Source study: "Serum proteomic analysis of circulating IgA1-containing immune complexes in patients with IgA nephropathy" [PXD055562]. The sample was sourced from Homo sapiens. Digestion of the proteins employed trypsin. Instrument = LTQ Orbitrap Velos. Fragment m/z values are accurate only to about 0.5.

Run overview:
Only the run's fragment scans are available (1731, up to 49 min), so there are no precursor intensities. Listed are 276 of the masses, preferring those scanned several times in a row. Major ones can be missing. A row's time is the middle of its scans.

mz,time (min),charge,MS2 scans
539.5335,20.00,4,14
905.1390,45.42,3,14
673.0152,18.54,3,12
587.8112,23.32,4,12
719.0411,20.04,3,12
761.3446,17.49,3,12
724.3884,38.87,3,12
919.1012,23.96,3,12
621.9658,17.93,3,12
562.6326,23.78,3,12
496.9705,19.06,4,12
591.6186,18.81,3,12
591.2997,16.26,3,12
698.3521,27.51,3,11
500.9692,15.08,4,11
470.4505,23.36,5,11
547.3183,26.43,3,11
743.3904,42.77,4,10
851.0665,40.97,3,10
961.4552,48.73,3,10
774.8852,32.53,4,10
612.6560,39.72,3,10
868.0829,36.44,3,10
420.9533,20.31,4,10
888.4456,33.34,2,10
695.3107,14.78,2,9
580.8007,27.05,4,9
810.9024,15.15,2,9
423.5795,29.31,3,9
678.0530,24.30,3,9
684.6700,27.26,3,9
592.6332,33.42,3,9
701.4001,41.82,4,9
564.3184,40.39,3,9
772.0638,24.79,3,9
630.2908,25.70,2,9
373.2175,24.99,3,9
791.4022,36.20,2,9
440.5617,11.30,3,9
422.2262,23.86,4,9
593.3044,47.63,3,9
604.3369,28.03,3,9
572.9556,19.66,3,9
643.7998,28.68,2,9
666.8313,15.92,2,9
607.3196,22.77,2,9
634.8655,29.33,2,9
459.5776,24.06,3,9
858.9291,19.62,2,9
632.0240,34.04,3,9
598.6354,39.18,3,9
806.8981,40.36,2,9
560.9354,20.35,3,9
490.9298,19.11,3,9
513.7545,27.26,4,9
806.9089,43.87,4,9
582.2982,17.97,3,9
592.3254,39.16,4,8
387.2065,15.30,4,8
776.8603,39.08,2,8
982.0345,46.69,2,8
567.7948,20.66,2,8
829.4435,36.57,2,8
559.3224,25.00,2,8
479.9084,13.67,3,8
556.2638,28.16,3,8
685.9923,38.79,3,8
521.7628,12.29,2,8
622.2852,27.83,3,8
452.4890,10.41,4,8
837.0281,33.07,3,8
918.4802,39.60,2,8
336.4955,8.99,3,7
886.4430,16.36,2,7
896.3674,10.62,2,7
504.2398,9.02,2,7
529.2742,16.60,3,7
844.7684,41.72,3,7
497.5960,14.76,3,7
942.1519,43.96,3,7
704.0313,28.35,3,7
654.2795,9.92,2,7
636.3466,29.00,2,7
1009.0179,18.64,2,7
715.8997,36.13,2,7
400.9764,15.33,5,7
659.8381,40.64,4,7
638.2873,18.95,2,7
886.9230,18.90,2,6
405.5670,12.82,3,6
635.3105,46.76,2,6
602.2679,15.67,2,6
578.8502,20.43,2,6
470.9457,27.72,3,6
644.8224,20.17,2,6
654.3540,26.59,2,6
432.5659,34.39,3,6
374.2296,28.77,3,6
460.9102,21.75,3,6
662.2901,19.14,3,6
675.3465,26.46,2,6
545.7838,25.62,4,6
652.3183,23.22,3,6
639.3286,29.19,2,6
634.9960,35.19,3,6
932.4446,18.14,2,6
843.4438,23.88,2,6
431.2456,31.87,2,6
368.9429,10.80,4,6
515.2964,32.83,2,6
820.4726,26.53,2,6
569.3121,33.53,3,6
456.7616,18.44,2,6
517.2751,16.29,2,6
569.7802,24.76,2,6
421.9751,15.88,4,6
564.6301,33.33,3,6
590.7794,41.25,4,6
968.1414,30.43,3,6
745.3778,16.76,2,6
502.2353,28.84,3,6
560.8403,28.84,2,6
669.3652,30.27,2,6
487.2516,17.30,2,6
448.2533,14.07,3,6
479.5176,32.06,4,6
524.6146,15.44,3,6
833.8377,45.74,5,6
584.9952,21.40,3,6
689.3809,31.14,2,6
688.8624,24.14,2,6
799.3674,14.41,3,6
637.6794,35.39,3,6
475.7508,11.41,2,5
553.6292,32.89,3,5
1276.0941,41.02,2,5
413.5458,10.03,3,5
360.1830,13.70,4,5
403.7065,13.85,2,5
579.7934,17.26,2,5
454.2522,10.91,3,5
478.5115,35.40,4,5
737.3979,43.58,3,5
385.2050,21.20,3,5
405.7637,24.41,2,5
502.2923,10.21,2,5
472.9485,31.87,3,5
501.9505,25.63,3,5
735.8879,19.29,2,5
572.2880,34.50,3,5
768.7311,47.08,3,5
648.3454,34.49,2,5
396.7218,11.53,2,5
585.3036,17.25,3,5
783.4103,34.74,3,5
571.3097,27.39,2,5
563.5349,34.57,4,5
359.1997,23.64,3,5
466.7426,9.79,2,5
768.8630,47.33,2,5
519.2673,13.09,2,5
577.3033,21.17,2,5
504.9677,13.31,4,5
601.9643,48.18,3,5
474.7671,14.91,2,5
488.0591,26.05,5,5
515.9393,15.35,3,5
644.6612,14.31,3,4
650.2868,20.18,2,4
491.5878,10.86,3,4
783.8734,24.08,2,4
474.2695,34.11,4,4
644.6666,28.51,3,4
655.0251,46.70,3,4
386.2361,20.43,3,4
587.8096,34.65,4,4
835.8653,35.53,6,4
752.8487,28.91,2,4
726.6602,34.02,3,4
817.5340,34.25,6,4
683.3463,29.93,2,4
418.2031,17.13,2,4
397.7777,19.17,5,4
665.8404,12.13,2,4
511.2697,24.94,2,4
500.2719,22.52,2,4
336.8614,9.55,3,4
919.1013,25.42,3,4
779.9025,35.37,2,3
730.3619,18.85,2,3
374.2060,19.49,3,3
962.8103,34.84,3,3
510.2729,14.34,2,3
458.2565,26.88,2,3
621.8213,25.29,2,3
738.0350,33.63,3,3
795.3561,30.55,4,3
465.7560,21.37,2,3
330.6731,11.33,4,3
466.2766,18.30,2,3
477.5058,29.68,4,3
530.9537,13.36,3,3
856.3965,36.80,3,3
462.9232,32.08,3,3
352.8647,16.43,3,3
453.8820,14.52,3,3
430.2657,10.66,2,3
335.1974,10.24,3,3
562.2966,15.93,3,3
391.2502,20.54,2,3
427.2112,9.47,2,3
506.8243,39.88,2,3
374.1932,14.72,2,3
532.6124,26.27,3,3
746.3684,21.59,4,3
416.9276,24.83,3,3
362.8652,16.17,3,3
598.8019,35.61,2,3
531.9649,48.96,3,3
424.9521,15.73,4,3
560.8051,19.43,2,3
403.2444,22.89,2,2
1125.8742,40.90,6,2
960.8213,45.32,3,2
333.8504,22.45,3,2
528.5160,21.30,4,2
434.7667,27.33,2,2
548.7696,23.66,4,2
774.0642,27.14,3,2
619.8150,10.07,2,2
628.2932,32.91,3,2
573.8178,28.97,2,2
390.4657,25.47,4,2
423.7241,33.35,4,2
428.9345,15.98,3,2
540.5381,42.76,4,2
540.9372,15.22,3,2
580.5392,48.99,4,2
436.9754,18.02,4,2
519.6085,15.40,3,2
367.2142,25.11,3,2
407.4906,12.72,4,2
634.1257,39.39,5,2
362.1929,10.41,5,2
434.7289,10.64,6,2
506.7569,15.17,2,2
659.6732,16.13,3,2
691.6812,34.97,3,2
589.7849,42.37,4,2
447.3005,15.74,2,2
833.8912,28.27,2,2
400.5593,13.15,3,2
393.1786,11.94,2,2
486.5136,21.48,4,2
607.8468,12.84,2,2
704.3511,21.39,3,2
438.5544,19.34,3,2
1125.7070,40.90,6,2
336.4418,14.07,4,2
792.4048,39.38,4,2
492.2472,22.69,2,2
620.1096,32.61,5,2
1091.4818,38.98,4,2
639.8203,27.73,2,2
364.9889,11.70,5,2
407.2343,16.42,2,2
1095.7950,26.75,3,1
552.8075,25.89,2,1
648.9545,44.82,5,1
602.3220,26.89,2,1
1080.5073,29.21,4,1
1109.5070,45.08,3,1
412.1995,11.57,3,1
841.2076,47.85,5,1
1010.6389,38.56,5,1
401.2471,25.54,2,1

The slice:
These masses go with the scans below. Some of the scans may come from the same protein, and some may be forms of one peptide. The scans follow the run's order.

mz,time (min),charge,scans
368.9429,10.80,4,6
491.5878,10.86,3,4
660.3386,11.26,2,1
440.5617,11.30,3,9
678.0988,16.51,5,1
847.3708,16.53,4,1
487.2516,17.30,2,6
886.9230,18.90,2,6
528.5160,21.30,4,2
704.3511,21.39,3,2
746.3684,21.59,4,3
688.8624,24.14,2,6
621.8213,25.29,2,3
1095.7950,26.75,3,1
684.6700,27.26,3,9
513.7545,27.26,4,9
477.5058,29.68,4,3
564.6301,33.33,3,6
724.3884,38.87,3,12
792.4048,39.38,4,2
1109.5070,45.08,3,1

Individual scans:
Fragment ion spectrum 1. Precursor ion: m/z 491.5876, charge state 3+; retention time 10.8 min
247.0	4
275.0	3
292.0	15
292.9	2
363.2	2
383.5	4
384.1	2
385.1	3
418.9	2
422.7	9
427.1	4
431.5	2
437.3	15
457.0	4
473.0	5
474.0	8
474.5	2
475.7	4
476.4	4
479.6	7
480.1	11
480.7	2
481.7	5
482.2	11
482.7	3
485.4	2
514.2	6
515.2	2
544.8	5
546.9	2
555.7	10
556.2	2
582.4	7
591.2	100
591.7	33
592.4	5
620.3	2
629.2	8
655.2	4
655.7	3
Ranking:
- YKAEKSHDELPR - secure
Interpreted peaks: 292.0 = b2 | 363.2 = b3 | 385.1 = y3 | 422.7 = b7 2+ | 437.3 = y11 3+ | 480.1 = b8 2+ | 482.2 = y8-H2O 2+ | 514.2 = y4 | 515.2 = y4 iso1 | 555.7 = y9 2+ | 591.2 = y10 2+ | 620.3 = b5 | 629.2 = y5

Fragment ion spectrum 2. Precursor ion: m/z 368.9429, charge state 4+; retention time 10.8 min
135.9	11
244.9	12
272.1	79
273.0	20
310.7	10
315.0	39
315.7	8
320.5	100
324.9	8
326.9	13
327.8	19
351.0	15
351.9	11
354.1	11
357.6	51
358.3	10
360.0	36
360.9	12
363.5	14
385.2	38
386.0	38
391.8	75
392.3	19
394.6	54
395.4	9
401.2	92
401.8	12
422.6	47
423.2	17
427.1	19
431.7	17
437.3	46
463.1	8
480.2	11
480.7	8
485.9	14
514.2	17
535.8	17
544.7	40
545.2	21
The same neutral mass as scan 1, at another charge and at about the same time. The peaks in common include scan 1's b7 2+, b8 2+, y3, y4 and y11 3+.
Ranking:
- YKAEKSHDELPR - secure
Interpreted peaks: 272.1 = y2 | 310.7 = b5 2+ | 320.5 = b8 3+ | 354.1 = b6 2+ | 385.2 = y3 | 394.6 = y10 3+ | 401.2 = b10 3+ | 422.6 = b7 2+ | 427.1 = y7 2+ | 437.3 = y11 3+ | 480.2 = b8 2+ | 514.2 = y4 | 544.7 = b9 2+

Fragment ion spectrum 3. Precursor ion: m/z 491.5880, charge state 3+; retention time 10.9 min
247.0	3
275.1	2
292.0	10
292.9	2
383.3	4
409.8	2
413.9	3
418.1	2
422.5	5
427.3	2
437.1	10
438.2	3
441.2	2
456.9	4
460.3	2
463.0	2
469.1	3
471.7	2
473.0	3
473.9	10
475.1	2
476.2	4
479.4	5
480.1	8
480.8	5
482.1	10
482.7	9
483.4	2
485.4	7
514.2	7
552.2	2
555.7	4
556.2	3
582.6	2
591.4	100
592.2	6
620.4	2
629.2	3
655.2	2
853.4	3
The same neutral mass as scan 2, in a different charge state and at about the same time. The peaks in common include that scan's b8 2+, y4, y7 2+ and y11 3+.
Ranking:
- YKAEKSHDELPR - secure
Interpreted peaks: 275.1 = b2-NH3 | 292.0 = b2 | 427.3 = y7 2+ | 437.1 = y11 3+ | 480.1 = b8 2+ | 482.1 = y8-H2O 2+ | 514.2 = y4 | 555.7 = y9 2+ | 591.4 = y10 2+ | 620.4 = b5 | 629.2 = y5 | 655.2 = y11 2+ | 853.4 = y7

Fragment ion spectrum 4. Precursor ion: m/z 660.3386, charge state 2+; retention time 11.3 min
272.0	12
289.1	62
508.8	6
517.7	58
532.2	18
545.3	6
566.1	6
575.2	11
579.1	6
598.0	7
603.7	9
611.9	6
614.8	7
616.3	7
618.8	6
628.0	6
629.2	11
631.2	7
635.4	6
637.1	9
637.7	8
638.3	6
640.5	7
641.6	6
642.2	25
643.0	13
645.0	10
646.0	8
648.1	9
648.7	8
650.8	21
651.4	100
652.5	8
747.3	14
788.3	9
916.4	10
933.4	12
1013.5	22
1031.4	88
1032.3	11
Ranking:
- IGDTWSKKDNR - secure
Interpreted peaks: 272.0 = y2-NH3 | 289.1 = y2 | 508.8 = y8-H2O 2+ | 517.7 = y8 2+ | 532.2 = y4 | 545.3 = a5 | 575.2 = y9 2+ | 603.7 = y10 2+ | 642.2 = b6-H2O | 651.4 = prec-H2O 2+ | 747.3 = y6 | 788.3 = b7 | 916.4 = b8 | 933.4 = y7 | 1013.5 = b9-H2O | 1031.4 = b9 | 1032.3 = b9 iso1

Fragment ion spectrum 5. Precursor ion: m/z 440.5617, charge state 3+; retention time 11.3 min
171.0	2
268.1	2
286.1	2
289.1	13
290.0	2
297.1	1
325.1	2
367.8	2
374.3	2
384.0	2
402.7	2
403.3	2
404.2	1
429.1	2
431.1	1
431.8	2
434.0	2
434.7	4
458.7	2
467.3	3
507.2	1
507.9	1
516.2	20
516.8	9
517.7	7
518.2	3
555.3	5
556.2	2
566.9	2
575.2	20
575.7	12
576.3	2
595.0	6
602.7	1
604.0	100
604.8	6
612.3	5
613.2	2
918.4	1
Same neutral mass as scan 4, in a different charge state and at about the same time. The peaks in common include scan 4's y2, y9 2+ and y10 2+.
Ranking:
- IGDTWSKKDNR - secure
Interpreted peaks: 171.0 = b2 | 289.1 = y2 | 434.7 = prec-H2O 3+ | 467.3 = y7 2+ | 516.2 = b9 2+ | 518.2 = y8 2+ | 555.3 = b5-H2O | 556.2 = b5-H2O iso1 | 575.2 = y9 2+ | 595.0 = y10-H2O 2+ | 604.0 = y10 2+

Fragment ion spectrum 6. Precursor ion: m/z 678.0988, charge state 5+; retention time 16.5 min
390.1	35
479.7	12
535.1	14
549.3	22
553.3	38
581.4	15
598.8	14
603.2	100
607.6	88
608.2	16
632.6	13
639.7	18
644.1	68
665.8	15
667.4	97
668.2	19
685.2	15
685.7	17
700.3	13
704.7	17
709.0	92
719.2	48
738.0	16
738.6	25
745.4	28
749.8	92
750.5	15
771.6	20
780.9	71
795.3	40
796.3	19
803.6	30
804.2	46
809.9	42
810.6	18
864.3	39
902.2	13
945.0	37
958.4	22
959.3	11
Ranking:
- GWRCDNCRRPGGEPSPEGTTGQSYNQYSQR - probable
Interpreted peaks: 390.1 = y3 | 479.7 = y7 2+ | 553.3 = y4 | 745.4 = y13 2+ | 795.3 = y6 | 796.3 = y6 iso1 | 809.9 = y14 2+ | 902.2 = y16 2+ | 958.4 = y7 | 959.3 = y7 iso1

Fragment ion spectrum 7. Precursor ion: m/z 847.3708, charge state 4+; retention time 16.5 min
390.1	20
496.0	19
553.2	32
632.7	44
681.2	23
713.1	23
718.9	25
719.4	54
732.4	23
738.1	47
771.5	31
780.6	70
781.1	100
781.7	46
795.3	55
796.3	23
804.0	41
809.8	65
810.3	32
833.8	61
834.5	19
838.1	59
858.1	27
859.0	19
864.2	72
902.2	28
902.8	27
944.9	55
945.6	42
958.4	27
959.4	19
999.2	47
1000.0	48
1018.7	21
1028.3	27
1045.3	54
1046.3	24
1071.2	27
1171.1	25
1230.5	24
The same neutral mass as scan 6, in a different charge state and at about the same time. Shared peaks include that scan's y3, y4, y6, y7, y14 2+ and y16 2+.
Ranking:
- GWRCDNCRRPGGEPSPEGTTGQSYNQYSQR - probable
Interpreted peaks: 390.1 = y3 | 553.2 = y4 | 681.2 = y5 | 732.4 = b6 | 795.3 = y6 | 796.3 = y6 iso1 | 809.8 = y14 2+ | 858.1 = y15 2+ | 902.2 = y16 2+ | 902.8 = b25 3+ | 945.6 = b26 3+ | 958.4 = y7 | 959.4 = y7 iso1 | 1000.0 = b27 3+ | 1028.3 = b19 2+ or y8-NH3 | 1045.3 = y8 | 1046.3 = y8 iso1 | 1230.5 = y10

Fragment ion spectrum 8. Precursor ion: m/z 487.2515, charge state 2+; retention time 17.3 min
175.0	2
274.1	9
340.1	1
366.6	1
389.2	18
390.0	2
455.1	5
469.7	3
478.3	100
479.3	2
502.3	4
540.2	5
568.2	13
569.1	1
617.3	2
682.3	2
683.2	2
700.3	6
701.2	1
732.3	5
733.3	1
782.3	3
Ranking:
- QIDDIDVR - secure
Interpreted peaks: 175.0 = y1 | 274.1 = y2 | 340.1 = b3-NH3 | 389.2 = y3 | 390.0 = y3 iso1 | 455.1 = b4-NH3 | 478.3 = prec-H2O 2+ | 502.3 = y4 | 568.2 = b5-NH3 | 569.1 = b5-NH3 iso1 | 682.3 = b6-H2O | 700.3 = b6 | 701.2 = b6 iso1 | 732.3 = y6 | 733.3 = y6 iso1 | 782.3 = b7-NH3

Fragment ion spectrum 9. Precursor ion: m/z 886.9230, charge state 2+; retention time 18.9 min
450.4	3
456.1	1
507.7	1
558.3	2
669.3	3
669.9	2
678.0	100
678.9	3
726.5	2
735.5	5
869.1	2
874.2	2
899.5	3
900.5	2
Ranking:
- SSEDPNEDIVERNIR - probable
Interpreted peaks: 450.4 = y7 2+ | 558.3 = y4 | 669.3 = y5-H2O | 678.0 = y11 2+ | 735.5 = y12 2+ | 874.2 = b8 | 899.5 = y7 | 900.5 = y7 iso1

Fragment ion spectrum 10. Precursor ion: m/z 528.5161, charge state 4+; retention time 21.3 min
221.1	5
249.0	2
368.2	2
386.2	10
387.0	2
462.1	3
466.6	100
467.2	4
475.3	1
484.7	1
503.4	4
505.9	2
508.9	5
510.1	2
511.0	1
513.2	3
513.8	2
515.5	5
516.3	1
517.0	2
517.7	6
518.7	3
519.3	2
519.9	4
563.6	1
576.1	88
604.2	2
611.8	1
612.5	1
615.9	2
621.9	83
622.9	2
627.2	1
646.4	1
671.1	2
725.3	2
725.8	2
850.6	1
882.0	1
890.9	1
Ranking:
- TFHPLRSEAYNTFSERR - secure
Interpreted peaks: 221.1 = a2 | 249.0 = b2 | 386.2 = b3 | 387.0 = b3 iso1 | 576.1 = y14 3+ | 621.9 = y15 3+

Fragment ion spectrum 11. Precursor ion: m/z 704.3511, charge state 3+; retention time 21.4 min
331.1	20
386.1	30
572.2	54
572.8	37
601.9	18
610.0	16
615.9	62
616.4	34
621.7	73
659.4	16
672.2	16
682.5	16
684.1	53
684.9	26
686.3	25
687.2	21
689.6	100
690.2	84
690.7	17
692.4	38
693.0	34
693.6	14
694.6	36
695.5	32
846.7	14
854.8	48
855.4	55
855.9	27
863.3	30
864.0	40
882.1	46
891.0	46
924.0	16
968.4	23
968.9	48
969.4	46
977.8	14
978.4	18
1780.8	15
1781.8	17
Ranking:
- TFHPLRSEAYNTFSERR - probable
Interpreted peaks: 331.1 = y2 | 386.1 = b3 | 572.2 = y9 2+ | 601.9 = b10 2+ | 621.7 = y15 3+ | 694.6 = y5 | 863.3 = y14 2+ | 882.1 = b15-H2O 2+ | 891.0 = b15 2+ | 968.4 = b8 | 968.9 = b16 2+ | 1780.8 = b15 | 1781.8 = b15 iso1

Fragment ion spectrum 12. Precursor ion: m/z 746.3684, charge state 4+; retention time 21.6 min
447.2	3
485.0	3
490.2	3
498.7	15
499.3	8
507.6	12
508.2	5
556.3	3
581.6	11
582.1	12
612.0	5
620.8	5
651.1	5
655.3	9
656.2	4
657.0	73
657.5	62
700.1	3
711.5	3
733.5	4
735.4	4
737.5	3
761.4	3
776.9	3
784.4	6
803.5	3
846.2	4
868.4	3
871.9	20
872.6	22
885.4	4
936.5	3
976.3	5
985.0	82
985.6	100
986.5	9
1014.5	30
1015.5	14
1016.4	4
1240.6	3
Ranking:
- TSLAQHFTAGPGRASGVTCLYFVEEGQR - uncertain
Interpreted peaks: 507.6 = b10 2+ | 556.3 = b11 2+ | 657.0 = y18 3+ | 868.4 = b8-H2O | 936.5 = y17 2+ | 985.0 = y18 2+ | 1014.5 = b10 | 1015.5 = b10 iso1

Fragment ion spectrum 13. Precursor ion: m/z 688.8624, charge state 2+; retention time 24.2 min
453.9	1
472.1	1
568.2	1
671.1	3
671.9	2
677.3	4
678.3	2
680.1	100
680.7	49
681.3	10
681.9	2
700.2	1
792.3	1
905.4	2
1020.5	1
Ranking:
- QIDDIDVRFQK - secure
Interpreted peaks: 472.1 = b4 | 568.2 = b5-NH3 | 677.3 = y5 | 678.3 = y5 iso1 | 680.1 = prec-H2O 2+ | 680.7 = prec-NH3 2+ | 700.2 = b6

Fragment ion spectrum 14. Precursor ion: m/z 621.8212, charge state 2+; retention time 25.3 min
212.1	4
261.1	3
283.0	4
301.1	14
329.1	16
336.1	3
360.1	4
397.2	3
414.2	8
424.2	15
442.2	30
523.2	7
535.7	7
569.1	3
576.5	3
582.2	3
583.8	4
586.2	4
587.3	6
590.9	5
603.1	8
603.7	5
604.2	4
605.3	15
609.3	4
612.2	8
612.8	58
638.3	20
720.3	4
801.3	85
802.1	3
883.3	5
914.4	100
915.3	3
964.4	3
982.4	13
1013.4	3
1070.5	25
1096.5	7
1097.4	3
Ranking:
- ATGVLYDYVNK - secure
Interpreted peaks: 212.1 = b3-H2O | 261.1 = y2 | 301.1 = a4 | 329.1 = b4 | 360.1 = y3 | 414.2 = a5 | 424.2 = b5-H2O | 442.2 = b5 | 523.2 = y4 | 535.7 = y9 2+ | 586.2 = y10 2+ | 587.3 = b6-H2O | 605.3 = b6 | 612.8 = prec-H2O 2+ | 638.3 = y5 | 720.3 = b7 | 801.3 = y6 | 883.3 = b8 | 914.4 = y7 | 915.3 = y7 iso1 | 964.4 = b9-H2O | 982.4 = b9 | 1013.4 = y8 | 1070.5 = y9 | 1096.5 = b10 | 1097.4 = b10 iso1

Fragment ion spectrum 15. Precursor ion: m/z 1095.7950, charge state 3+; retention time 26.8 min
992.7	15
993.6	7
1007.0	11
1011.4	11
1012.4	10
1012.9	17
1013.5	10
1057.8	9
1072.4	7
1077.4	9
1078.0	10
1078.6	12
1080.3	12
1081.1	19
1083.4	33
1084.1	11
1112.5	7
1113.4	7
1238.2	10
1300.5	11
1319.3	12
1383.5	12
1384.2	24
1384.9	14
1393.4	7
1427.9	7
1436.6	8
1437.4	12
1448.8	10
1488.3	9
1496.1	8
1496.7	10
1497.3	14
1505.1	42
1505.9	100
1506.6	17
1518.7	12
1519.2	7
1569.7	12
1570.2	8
Ranking:
- TFYSCTTEGRQDGHLWCSTTSNYEQDQK - probable
Interpreted peaks: 1011.4 = y8 | 1078.6 = b19-H2O 2+ | 1112.5 = y9 | 1300.5 = y11 | 1384.9 = b24 2+ | 1448.8 = b25 2+ | 1497.3 = b26-H2O 2+ | 1505.9 = b26 2+ | 1519.2 = y26 2+ | 1570.2 = b27 2+

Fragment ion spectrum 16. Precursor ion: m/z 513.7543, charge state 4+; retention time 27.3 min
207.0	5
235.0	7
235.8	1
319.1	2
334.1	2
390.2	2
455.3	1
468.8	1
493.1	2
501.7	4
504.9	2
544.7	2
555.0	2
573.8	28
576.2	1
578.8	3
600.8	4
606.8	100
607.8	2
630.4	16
Ranking:
- YAVSEAAAHKYGIDWASGR - secure
Interpreted peaks: 207.0 = a2 | 235.0 = b2 | 319.1 = y3 | 334.1 = b3 | 390.2 = y4 | 573.8 = y16 3+ | 576.2 = y5 | 606.8 = y17 3+ | 630.4 = y18 3+

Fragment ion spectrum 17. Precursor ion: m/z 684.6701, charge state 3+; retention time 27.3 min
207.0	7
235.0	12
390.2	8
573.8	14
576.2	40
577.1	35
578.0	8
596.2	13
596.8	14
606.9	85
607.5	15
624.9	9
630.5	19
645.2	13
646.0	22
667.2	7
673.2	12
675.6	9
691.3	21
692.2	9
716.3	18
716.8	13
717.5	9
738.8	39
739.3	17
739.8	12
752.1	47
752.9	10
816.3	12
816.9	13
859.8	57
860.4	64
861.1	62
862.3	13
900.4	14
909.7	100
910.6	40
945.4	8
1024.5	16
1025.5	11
Same neutral mass as scan 16, at another charge and at about the same time. Shared peaks include scan 16's b2, y4, y5, y16 3+, y17 3+ and y18 3+.
Ranking:
- YAVSEAAAHKYGIDWASGR - secure
Interpreted peaks: 207.0 = a2 | 235.0 = b2 | 390.2 = y4 | 573.8 = y16 3+ | 576.2 = y5 | 596.2 = b11 2+ | 606.9 = y17 3+ | 624.9 = b12 2+ | 630.5 = y18 3+ | 645.2 = y11 2+ | 673.2 = y6-H2O | 691.3 = y6 | 716.3 = y13 2+ | 738.8 = b14 2+ | 752.1 = y14 2+ | 816.9 = y15 2+ | 860.4 = y16 2+ | 900.4 = b9 | 909.7 = y17 2+ | 945.4 = y18 2+ | 1024.5 = y9 | 1025.5 = y9 iso1

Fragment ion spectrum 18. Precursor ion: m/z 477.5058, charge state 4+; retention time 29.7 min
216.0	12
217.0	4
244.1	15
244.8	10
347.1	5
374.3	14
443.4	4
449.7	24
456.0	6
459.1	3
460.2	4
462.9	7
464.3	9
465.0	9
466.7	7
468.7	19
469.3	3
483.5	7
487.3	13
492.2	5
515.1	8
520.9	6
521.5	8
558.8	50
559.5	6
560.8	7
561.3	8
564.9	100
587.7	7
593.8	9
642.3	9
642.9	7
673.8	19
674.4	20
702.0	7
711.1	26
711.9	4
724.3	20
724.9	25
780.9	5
Ranking:
- SKMLTPEHVFIHPGWK - secure
Interpreted peaks: 216.0 = b2 | 244.1 = y4 2+ | 347.1 = b3 | 374.3 = y9 3+ | 449.7 = y11 3+ | 460.2 = b4 | 462.9 = b8 2+ | 469.3 = y4-H2O | 487.3 = y4 | 492.2 = y8 2+ | 558.8 = y14-H2O 3+ | 560.8 = y9 2+ | 561.3 = b5 | 564.9 = y14 3+ | 642.3 = b11 2+ | 673.8 = y11 2+ | 711.1 = b12 2+ | 724.3 = y12 2+ | 780.9 = y13 2+

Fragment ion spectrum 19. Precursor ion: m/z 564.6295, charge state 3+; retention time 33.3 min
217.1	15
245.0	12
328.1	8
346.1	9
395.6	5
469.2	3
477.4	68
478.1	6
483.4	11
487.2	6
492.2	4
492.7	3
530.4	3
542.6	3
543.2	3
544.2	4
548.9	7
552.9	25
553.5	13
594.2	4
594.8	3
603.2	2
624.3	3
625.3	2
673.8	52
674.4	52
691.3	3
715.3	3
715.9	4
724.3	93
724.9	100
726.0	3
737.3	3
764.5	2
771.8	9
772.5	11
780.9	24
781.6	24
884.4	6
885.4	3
Relative to scan 18, the neutral mass is about 215.13 Da lighter. Recurring here: that scan's y4, y8 2+, y11 2+, y12 2+ and y13 2+. Shifted by that mass, divided by the ion's charge: scan 18's b4 to 245.0 (b2 here), b5 to 346.1 (b3 here), b12 2+ to 603.2 (b10 2+ here).
Ranking:
- MLTPEHVFIHPGWK - secure
Interpreted peaks: 217.1 = a2 | 245.0 = b2 | 328.1 = b3-H2O | 346.1 = b3 | 483.4 = y12 3+ or y8-H2O 2+ | 487.2 = y4 | 492.2 = y8 2+ | 603.2 = b10 2+ | 624.3 = y5 | 673.8 = y11 2+ | 691.3 = b6-H2O | 724.3 = y12 2+ | 737.3 = y6 | 771.8 = y13-H2O 2+ | 780.9 = y13 2+ | 884.4 = y7 | 885.4 = y7 iso1

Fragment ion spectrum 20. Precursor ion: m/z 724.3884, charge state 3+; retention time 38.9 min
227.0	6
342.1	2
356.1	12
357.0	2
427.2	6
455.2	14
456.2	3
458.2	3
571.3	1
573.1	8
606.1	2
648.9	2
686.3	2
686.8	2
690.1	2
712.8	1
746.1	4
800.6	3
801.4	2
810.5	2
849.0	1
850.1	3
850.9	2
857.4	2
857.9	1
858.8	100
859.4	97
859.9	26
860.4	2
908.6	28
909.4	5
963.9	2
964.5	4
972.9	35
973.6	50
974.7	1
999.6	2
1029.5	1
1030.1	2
Ranking:
- LLEVPEGRTNFDNDIALVR - secure
Interpreted peaks: 227.0 = b2 | 356.1 = b3 | 357.0 = b3 iso1 | 427.2 = a4 | 455.2 = b4 | 456.2 = b4 iso1 | 458.2 = y4 | 571.3 = y5 | 573.1 = y15 3+ | 606.1 = y16 3+ | 648.9 = y17 3+ | 746.1 = y13 2+ | 850.1 = y15-H2O 2+ | 857.4 = b15 2+ | 858.8 = y15 2+ | 908.6 = y16 2+ | 963.9 = y17-H2O 2+ | 972.9 = y17 2+

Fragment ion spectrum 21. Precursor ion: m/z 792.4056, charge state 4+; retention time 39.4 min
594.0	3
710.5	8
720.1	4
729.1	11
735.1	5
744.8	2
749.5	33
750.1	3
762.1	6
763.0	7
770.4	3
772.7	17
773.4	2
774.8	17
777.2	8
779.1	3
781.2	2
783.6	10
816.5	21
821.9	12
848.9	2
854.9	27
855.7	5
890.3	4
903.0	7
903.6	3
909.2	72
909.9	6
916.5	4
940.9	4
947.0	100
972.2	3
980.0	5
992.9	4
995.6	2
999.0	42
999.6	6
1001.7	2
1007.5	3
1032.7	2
Ranking:
- ATGVLYDYVNKYHWEHTGLTLREVSSK - secure
Interpreted peaks: 729.1 = y13 2+ | 763.0 = b13 2+ | 816.5 = y20 3+ | 821.9 = y14 2+ | 854.9 = y21 3+ | 909.2 = y22 3+ | 947.0 = y23 3+ | 972.2 = y16 2+ | 999.0 = y25 3+

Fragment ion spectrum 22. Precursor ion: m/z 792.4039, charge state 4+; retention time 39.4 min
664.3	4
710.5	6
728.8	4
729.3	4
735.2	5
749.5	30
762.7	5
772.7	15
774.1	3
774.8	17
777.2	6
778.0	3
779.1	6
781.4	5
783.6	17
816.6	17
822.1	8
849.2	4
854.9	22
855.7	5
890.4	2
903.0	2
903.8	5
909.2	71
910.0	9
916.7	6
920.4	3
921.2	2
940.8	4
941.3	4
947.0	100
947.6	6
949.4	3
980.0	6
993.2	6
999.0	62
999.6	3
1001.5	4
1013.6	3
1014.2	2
The same precursor as scan 21 and at about the same time. Shared peaks include that scan's y20 3+, y21 3+, y22 3+, y23 3+ and y25 3+.
Ranking:
- ATGVLYDYVNKYHWEHTGLTLREVSSK - secure
Interpreted peaks: 816.6 = y20 3+ | 854.9 = y21 3+ | 909.2 = y22 3+ | 947.0 = y23 3+ | 999.0 = y25 3+

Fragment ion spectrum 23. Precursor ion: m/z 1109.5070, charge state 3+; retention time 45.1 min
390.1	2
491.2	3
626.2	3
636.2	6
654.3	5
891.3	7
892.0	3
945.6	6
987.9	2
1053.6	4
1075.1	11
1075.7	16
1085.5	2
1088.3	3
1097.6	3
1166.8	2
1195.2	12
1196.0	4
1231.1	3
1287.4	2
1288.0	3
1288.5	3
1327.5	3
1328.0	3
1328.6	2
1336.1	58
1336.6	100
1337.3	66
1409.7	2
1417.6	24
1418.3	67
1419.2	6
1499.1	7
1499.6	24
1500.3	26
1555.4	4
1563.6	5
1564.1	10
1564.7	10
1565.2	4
Ranking:
- TPEYYPNAGLIMNYCRNPDAVAAPYCYTR - probable
Interpreted peaks: 491.2 = b4 | 626.2 = a5 | 636.2 = b5-H2O | 654.3 = b5 | 892.0 = y24 3+ | 1097.6 = y10-NH3 | 1196.0 = y21 2+ | 1288.5 = y23 2+ | 1336.6 = y24 2+ | 1409.7 = y25-H2O 2+ | 1418.3 = y25 2+ | 1500.3 = y26 2+ | 1564.7 = y27 2+

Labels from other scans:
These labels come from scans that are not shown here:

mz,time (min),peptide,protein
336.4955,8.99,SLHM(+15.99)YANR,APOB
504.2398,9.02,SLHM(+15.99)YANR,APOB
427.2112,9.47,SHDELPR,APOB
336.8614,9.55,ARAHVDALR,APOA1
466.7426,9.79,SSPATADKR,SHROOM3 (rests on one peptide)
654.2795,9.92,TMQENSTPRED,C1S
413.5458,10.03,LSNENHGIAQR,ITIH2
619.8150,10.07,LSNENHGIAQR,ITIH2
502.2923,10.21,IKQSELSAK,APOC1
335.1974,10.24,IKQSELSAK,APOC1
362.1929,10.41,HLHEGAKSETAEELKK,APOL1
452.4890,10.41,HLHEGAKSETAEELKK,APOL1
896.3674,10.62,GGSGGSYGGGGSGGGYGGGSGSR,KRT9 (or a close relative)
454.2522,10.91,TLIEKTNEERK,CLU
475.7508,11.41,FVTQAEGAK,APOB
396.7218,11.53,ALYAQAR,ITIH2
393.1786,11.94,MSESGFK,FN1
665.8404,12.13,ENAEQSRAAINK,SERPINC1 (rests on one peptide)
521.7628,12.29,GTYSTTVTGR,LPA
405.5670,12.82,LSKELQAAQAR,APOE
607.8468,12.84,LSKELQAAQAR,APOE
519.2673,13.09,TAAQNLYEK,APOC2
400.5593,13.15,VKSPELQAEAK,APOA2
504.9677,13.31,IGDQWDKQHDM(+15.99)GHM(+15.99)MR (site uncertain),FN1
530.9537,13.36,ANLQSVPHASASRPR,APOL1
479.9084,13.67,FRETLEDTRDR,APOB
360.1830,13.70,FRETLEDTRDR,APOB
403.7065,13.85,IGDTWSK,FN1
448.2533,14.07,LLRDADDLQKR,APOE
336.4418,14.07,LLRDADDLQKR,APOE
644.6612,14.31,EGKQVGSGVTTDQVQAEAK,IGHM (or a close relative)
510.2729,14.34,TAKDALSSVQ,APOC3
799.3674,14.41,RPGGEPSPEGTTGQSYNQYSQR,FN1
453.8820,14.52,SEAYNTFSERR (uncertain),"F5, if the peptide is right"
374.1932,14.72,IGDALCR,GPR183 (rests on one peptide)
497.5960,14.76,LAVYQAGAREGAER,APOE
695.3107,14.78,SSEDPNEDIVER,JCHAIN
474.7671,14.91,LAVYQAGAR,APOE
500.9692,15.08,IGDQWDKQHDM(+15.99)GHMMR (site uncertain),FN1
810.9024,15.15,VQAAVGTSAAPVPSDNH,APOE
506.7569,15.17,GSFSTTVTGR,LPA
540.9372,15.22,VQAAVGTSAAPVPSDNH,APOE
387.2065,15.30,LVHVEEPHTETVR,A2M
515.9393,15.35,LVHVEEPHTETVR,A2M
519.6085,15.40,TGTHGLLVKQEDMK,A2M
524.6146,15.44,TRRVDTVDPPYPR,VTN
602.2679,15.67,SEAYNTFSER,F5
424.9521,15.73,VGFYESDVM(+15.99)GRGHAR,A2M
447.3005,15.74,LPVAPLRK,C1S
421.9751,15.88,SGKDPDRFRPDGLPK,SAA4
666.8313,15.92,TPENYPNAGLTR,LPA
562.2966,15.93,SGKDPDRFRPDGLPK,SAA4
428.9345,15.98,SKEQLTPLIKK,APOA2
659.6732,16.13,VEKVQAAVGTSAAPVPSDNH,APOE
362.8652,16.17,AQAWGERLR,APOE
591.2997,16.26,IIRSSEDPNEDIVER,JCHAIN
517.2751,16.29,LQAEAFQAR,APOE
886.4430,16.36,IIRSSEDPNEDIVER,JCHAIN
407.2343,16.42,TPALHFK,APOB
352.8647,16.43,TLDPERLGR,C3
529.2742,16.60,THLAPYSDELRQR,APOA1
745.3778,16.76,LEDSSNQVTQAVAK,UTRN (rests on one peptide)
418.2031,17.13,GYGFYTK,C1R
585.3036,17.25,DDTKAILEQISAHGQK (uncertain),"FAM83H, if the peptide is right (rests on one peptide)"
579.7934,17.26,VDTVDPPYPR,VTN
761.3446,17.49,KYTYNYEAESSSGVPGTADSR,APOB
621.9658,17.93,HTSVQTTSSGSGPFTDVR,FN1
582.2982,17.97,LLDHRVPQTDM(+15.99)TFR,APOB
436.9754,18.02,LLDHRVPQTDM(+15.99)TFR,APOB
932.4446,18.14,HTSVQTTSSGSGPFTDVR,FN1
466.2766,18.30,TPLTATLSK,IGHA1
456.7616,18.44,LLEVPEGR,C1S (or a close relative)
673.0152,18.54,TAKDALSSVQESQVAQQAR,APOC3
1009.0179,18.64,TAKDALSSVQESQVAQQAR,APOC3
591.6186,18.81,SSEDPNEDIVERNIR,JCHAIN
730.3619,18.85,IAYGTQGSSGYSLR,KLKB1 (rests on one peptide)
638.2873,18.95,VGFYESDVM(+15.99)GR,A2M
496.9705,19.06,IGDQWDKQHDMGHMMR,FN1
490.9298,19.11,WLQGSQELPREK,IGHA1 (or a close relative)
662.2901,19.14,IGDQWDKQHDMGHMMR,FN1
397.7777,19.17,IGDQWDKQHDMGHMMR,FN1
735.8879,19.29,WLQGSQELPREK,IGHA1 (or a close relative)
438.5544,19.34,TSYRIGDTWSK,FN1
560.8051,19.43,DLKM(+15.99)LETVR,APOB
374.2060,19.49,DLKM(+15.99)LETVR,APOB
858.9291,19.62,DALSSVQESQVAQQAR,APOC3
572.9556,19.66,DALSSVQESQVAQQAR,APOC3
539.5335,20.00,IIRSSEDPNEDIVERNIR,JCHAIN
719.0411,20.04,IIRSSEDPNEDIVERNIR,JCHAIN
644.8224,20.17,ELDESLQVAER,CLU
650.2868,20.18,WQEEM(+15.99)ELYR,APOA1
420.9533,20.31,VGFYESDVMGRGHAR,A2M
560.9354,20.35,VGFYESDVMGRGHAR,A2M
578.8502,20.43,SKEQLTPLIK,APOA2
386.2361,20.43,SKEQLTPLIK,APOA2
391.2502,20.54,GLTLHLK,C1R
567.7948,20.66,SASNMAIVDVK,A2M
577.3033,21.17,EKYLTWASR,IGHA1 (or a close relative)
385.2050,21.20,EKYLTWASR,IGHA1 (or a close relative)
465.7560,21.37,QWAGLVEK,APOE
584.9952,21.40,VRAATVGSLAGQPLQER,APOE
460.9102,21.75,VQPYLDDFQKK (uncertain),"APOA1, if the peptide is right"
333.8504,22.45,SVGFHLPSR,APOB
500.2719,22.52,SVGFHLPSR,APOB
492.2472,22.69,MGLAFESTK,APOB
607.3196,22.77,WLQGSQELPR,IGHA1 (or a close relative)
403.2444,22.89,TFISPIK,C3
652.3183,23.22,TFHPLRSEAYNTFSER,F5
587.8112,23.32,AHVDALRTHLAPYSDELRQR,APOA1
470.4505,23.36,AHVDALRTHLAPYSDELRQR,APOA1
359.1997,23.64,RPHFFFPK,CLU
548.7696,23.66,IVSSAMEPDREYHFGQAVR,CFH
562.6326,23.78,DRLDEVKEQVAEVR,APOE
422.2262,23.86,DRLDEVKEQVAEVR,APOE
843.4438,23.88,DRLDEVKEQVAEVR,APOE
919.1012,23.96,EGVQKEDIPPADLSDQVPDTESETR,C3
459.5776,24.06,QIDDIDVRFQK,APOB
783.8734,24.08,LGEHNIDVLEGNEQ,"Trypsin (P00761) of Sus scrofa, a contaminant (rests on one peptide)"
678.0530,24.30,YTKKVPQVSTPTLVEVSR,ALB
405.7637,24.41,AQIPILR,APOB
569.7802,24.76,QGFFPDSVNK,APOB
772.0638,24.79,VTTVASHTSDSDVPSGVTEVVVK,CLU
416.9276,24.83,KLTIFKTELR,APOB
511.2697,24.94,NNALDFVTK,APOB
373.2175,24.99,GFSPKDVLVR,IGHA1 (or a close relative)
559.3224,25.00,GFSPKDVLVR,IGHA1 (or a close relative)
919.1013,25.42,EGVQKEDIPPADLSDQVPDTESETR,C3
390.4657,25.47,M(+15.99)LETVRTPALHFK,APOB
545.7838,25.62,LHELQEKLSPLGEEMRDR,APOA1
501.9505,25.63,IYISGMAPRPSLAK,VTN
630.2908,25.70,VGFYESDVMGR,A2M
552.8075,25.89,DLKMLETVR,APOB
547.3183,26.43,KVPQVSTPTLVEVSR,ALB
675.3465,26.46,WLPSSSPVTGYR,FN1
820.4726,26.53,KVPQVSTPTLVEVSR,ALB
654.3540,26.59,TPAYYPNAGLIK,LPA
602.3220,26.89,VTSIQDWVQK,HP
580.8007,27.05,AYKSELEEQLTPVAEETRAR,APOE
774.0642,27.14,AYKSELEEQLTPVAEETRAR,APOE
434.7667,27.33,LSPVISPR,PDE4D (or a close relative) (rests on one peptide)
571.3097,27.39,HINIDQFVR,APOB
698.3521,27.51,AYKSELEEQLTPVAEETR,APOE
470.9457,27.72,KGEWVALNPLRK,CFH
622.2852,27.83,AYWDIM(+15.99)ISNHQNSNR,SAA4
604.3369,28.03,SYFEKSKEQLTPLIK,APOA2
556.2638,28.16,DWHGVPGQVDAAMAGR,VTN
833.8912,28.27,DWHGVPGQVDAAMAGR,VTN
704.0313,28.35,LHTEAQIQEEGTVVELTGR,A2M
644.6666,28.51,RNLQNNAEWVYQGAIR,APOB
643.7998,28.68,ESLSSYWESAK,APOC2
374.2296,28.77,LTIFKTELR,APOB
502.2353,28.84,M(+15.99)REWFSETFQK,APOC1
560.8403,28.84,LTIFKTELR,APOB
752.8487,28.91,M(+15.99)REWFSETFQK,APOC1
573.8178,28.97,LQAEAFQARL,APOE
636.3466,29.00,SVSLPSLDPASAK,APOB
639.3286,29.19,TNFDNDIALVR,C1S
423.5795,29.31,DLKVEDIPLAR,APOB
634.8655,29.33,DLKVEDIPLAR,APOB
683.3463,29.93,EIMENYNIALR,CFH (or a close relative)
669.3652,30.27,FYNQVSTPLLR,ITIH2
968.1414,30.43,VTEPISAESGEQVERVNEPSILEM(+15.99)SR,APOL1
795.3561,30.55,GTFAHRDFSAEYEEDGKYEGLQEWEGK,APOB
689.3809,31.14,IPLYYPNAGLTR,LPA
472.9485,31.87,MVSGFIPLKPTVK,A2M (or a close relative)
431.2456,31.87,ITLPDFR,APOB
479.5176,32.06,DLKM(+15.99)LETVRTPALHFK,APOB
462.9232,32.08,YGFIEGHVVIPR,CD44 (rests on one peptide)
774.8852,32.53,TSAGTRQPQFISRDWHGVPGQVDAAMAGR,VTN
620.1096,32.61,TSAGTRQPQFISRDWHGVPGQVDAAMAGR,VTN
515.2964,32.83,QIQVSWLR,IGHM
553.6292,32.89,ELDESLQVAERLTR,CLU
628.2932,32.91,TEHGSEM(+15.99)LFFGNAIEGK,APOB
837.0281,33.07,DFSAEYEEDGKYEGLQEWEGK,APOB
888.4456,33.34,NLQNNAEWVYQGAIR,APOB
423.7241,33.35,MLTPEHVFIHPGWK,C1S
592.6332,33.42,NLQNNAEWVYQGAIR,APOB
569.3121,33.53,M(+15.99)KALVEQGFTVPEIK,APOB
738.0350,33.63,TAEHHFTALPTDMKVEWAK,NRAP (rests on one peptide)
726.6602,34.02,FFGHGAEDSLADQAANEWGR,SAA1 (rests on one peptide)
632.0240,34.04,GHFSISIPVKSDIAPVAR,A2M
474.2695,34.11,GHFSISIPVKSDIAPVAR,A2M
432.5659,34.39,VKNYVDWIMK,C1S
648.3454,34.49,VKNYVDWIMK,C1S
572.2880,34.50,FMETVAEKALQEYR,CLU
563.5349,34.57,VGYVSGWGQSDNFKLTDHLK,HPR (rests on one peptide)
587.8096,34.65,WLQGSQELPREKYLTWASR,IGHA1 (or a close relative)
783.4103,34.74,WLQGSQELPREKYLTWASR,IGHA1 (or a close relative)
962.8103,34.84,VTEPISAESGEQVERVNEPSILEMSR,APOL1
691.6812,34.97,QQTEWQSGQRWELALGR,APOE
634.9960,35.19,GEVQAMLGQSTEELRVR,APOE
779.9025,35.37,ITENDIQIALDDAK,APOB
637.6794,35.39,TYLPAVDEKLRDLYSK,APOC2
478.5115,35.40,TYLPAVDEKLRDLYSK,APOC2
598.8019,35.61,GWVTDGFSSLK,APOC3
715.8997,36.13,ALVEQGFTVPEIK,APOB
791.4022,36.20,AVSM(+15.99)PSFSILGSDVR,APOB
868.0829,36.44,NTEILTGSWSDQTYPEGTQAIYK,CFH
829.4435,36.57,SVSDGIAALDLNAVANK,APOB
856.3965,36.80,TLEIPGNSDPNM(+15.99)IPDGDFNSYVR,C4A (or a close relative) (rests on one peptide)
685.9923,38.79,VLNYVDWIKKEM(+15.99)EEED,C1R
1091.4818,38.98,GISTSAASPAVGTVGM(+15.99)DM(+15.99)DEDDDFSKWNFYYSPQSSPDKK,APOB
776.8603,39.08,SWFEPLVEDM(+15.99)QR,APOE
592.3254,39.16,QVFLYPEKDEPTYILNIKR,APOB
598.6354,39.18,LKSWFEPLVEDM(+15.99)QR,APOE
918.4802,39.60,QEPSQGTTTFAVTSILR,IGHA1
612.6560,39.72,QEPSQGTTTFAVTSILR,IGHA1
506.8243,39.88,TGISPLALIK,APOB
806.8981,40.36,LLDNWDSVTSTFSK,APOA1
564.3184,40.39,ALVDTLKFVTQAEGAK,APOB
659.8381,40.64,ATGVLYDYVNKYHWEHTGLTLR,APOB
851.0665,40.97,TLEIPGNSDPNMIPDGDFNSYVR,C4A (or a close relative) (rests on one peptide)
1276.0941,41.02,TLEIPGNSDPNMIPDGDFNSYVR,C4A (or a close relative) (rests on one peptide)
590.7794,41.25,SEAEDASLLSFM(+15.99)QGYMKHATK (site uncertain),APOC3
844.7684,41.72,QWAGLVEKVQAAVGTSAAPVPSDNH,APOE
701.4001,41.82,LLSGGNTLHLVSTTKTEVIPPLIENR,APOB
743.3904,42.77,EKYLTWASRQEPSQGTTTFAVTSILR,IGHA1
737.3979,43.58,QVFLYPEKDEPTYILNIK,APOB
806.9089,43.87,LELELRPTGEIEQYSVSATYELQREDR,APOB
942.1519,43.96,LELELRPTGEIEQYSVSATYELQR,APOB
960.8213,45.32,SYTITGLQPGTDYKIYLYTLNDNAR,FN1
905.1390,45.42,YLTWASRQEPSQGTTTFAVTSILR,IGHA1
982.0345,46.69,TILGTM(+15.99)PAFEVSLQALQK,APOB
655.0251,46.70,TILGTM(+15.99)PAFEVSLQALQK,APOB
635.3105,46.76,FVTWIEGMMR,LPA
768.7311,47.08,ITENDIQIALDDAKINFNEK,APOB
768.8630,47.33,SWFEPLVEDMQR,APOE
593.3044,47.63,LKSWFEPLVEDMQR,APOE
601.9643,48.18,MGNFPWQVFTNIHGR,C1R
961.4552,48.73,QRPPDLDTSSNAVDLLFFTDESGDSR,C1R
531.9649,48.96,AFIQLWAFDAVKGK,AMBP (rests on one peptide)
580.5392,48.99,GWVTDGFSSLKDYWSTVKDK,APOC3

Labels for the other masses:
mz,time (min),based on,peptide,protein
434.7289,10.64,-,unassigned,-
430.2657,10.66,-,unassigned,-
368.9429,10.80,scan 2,YKAEKSHDELPR,APOB
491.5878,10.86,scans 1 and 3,YKAEKSHDELPR,APOB
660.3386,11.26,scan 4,IGDTWSKKDNR,FN1
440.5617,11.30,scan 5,IGDTWSKKDNR,FN1
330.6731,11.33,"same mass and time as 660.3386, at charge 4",IGDTWSKKDNR,FN1
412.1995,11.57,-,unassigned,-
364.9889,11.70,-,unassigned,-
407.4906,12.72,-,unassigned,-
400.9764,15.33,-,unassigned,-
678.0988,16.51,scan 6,GWRCDNCRRPGGEPSPEGTTGQSYNQYSQR,FN1
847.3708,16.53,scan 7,GWRCDNCRRPGGEPSPEGTTGQSYNQYSQR,FN1
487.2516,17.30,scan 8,QIDDIDVR,APOB
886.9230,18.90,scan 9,SSEDPNEDIVERNIR,JCHAIN
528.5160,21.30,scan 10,TFHPLRSEAYNTFSERR,F5
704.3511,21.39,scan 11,TFHPLRSEAYNTFSERR,F5
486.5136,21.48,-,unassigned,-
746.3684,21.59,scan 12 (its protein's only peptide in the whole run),TSLAQHFTAGPGRASGVTCLYFVEEGQR (uncertain),"TRMT2A, if the peptide is right (rests on one peptide)"
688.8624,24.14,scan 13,QIDDIDVRFQK,APOB
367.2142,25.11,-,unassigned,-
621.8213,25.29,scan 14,ATGVLYDYVNK,APOB
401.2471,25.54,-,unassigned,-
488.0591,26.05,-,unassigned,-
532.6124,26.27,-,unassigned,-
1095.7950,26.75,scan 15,TFYSCTTEGRQDGHLWCSTTSNYEQDQK,FN1
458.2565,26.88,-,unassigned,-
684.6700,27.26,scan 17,YAVSEAAAHKYGIDWASGR,FCN3
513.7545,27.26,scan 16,YAVSEAAAHKYGIDWASGR,FCN3
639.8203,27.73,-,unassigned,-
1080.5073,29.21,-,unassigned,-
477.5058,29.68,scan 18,SKMLTPEHVFIHPGWK,C1S
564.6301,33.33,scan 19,MLTPEHVFIHPGWK,C1S
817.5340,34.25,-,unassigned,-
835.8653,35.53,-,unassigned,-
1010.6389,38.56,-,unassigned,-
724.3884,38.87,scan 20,LLEVPEGRTNFDNDIALVR,C1S
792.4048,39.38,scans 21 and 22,ATGVLYDYVNKYHWEHTGLTLREVSSK,APOB
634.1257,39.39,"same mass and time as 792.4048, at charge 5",ATGVLYDYVNKYHWEHTGLTLREVSSK,APOB
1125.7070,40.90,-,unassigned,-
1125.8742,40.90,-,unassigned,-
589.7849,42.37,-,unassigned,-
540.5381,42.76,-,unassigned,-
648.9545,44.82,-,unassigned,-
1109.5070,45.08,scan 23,TPEYYPNAGLIMNYCRNPDAVAAPYCYTR,LPA
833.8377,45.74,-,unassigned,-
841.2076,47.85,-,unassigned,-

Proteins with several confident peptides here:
- Scans 1, 2, 3, 8, 13, 14, 21 and 22: 5 peptides of Apolipoprotein B-100 (APOB, P04114). These scans cover residues 3233-3244, 4077-4103 and 4122-4132 of its 4563 residues.
- Scans 4, 5, 6, 7 and 15: 3 peptides of Fibronectin (FN1, P02751). These scans cover residues 242-252, 370-397 and 2418-2447 of its 2477 residues.
- Scans 18, 19 and 20: 3 peptides of Complement C1s subcomponent (C1S, P09871). These scans cover residues 500-534 of its 688 residues.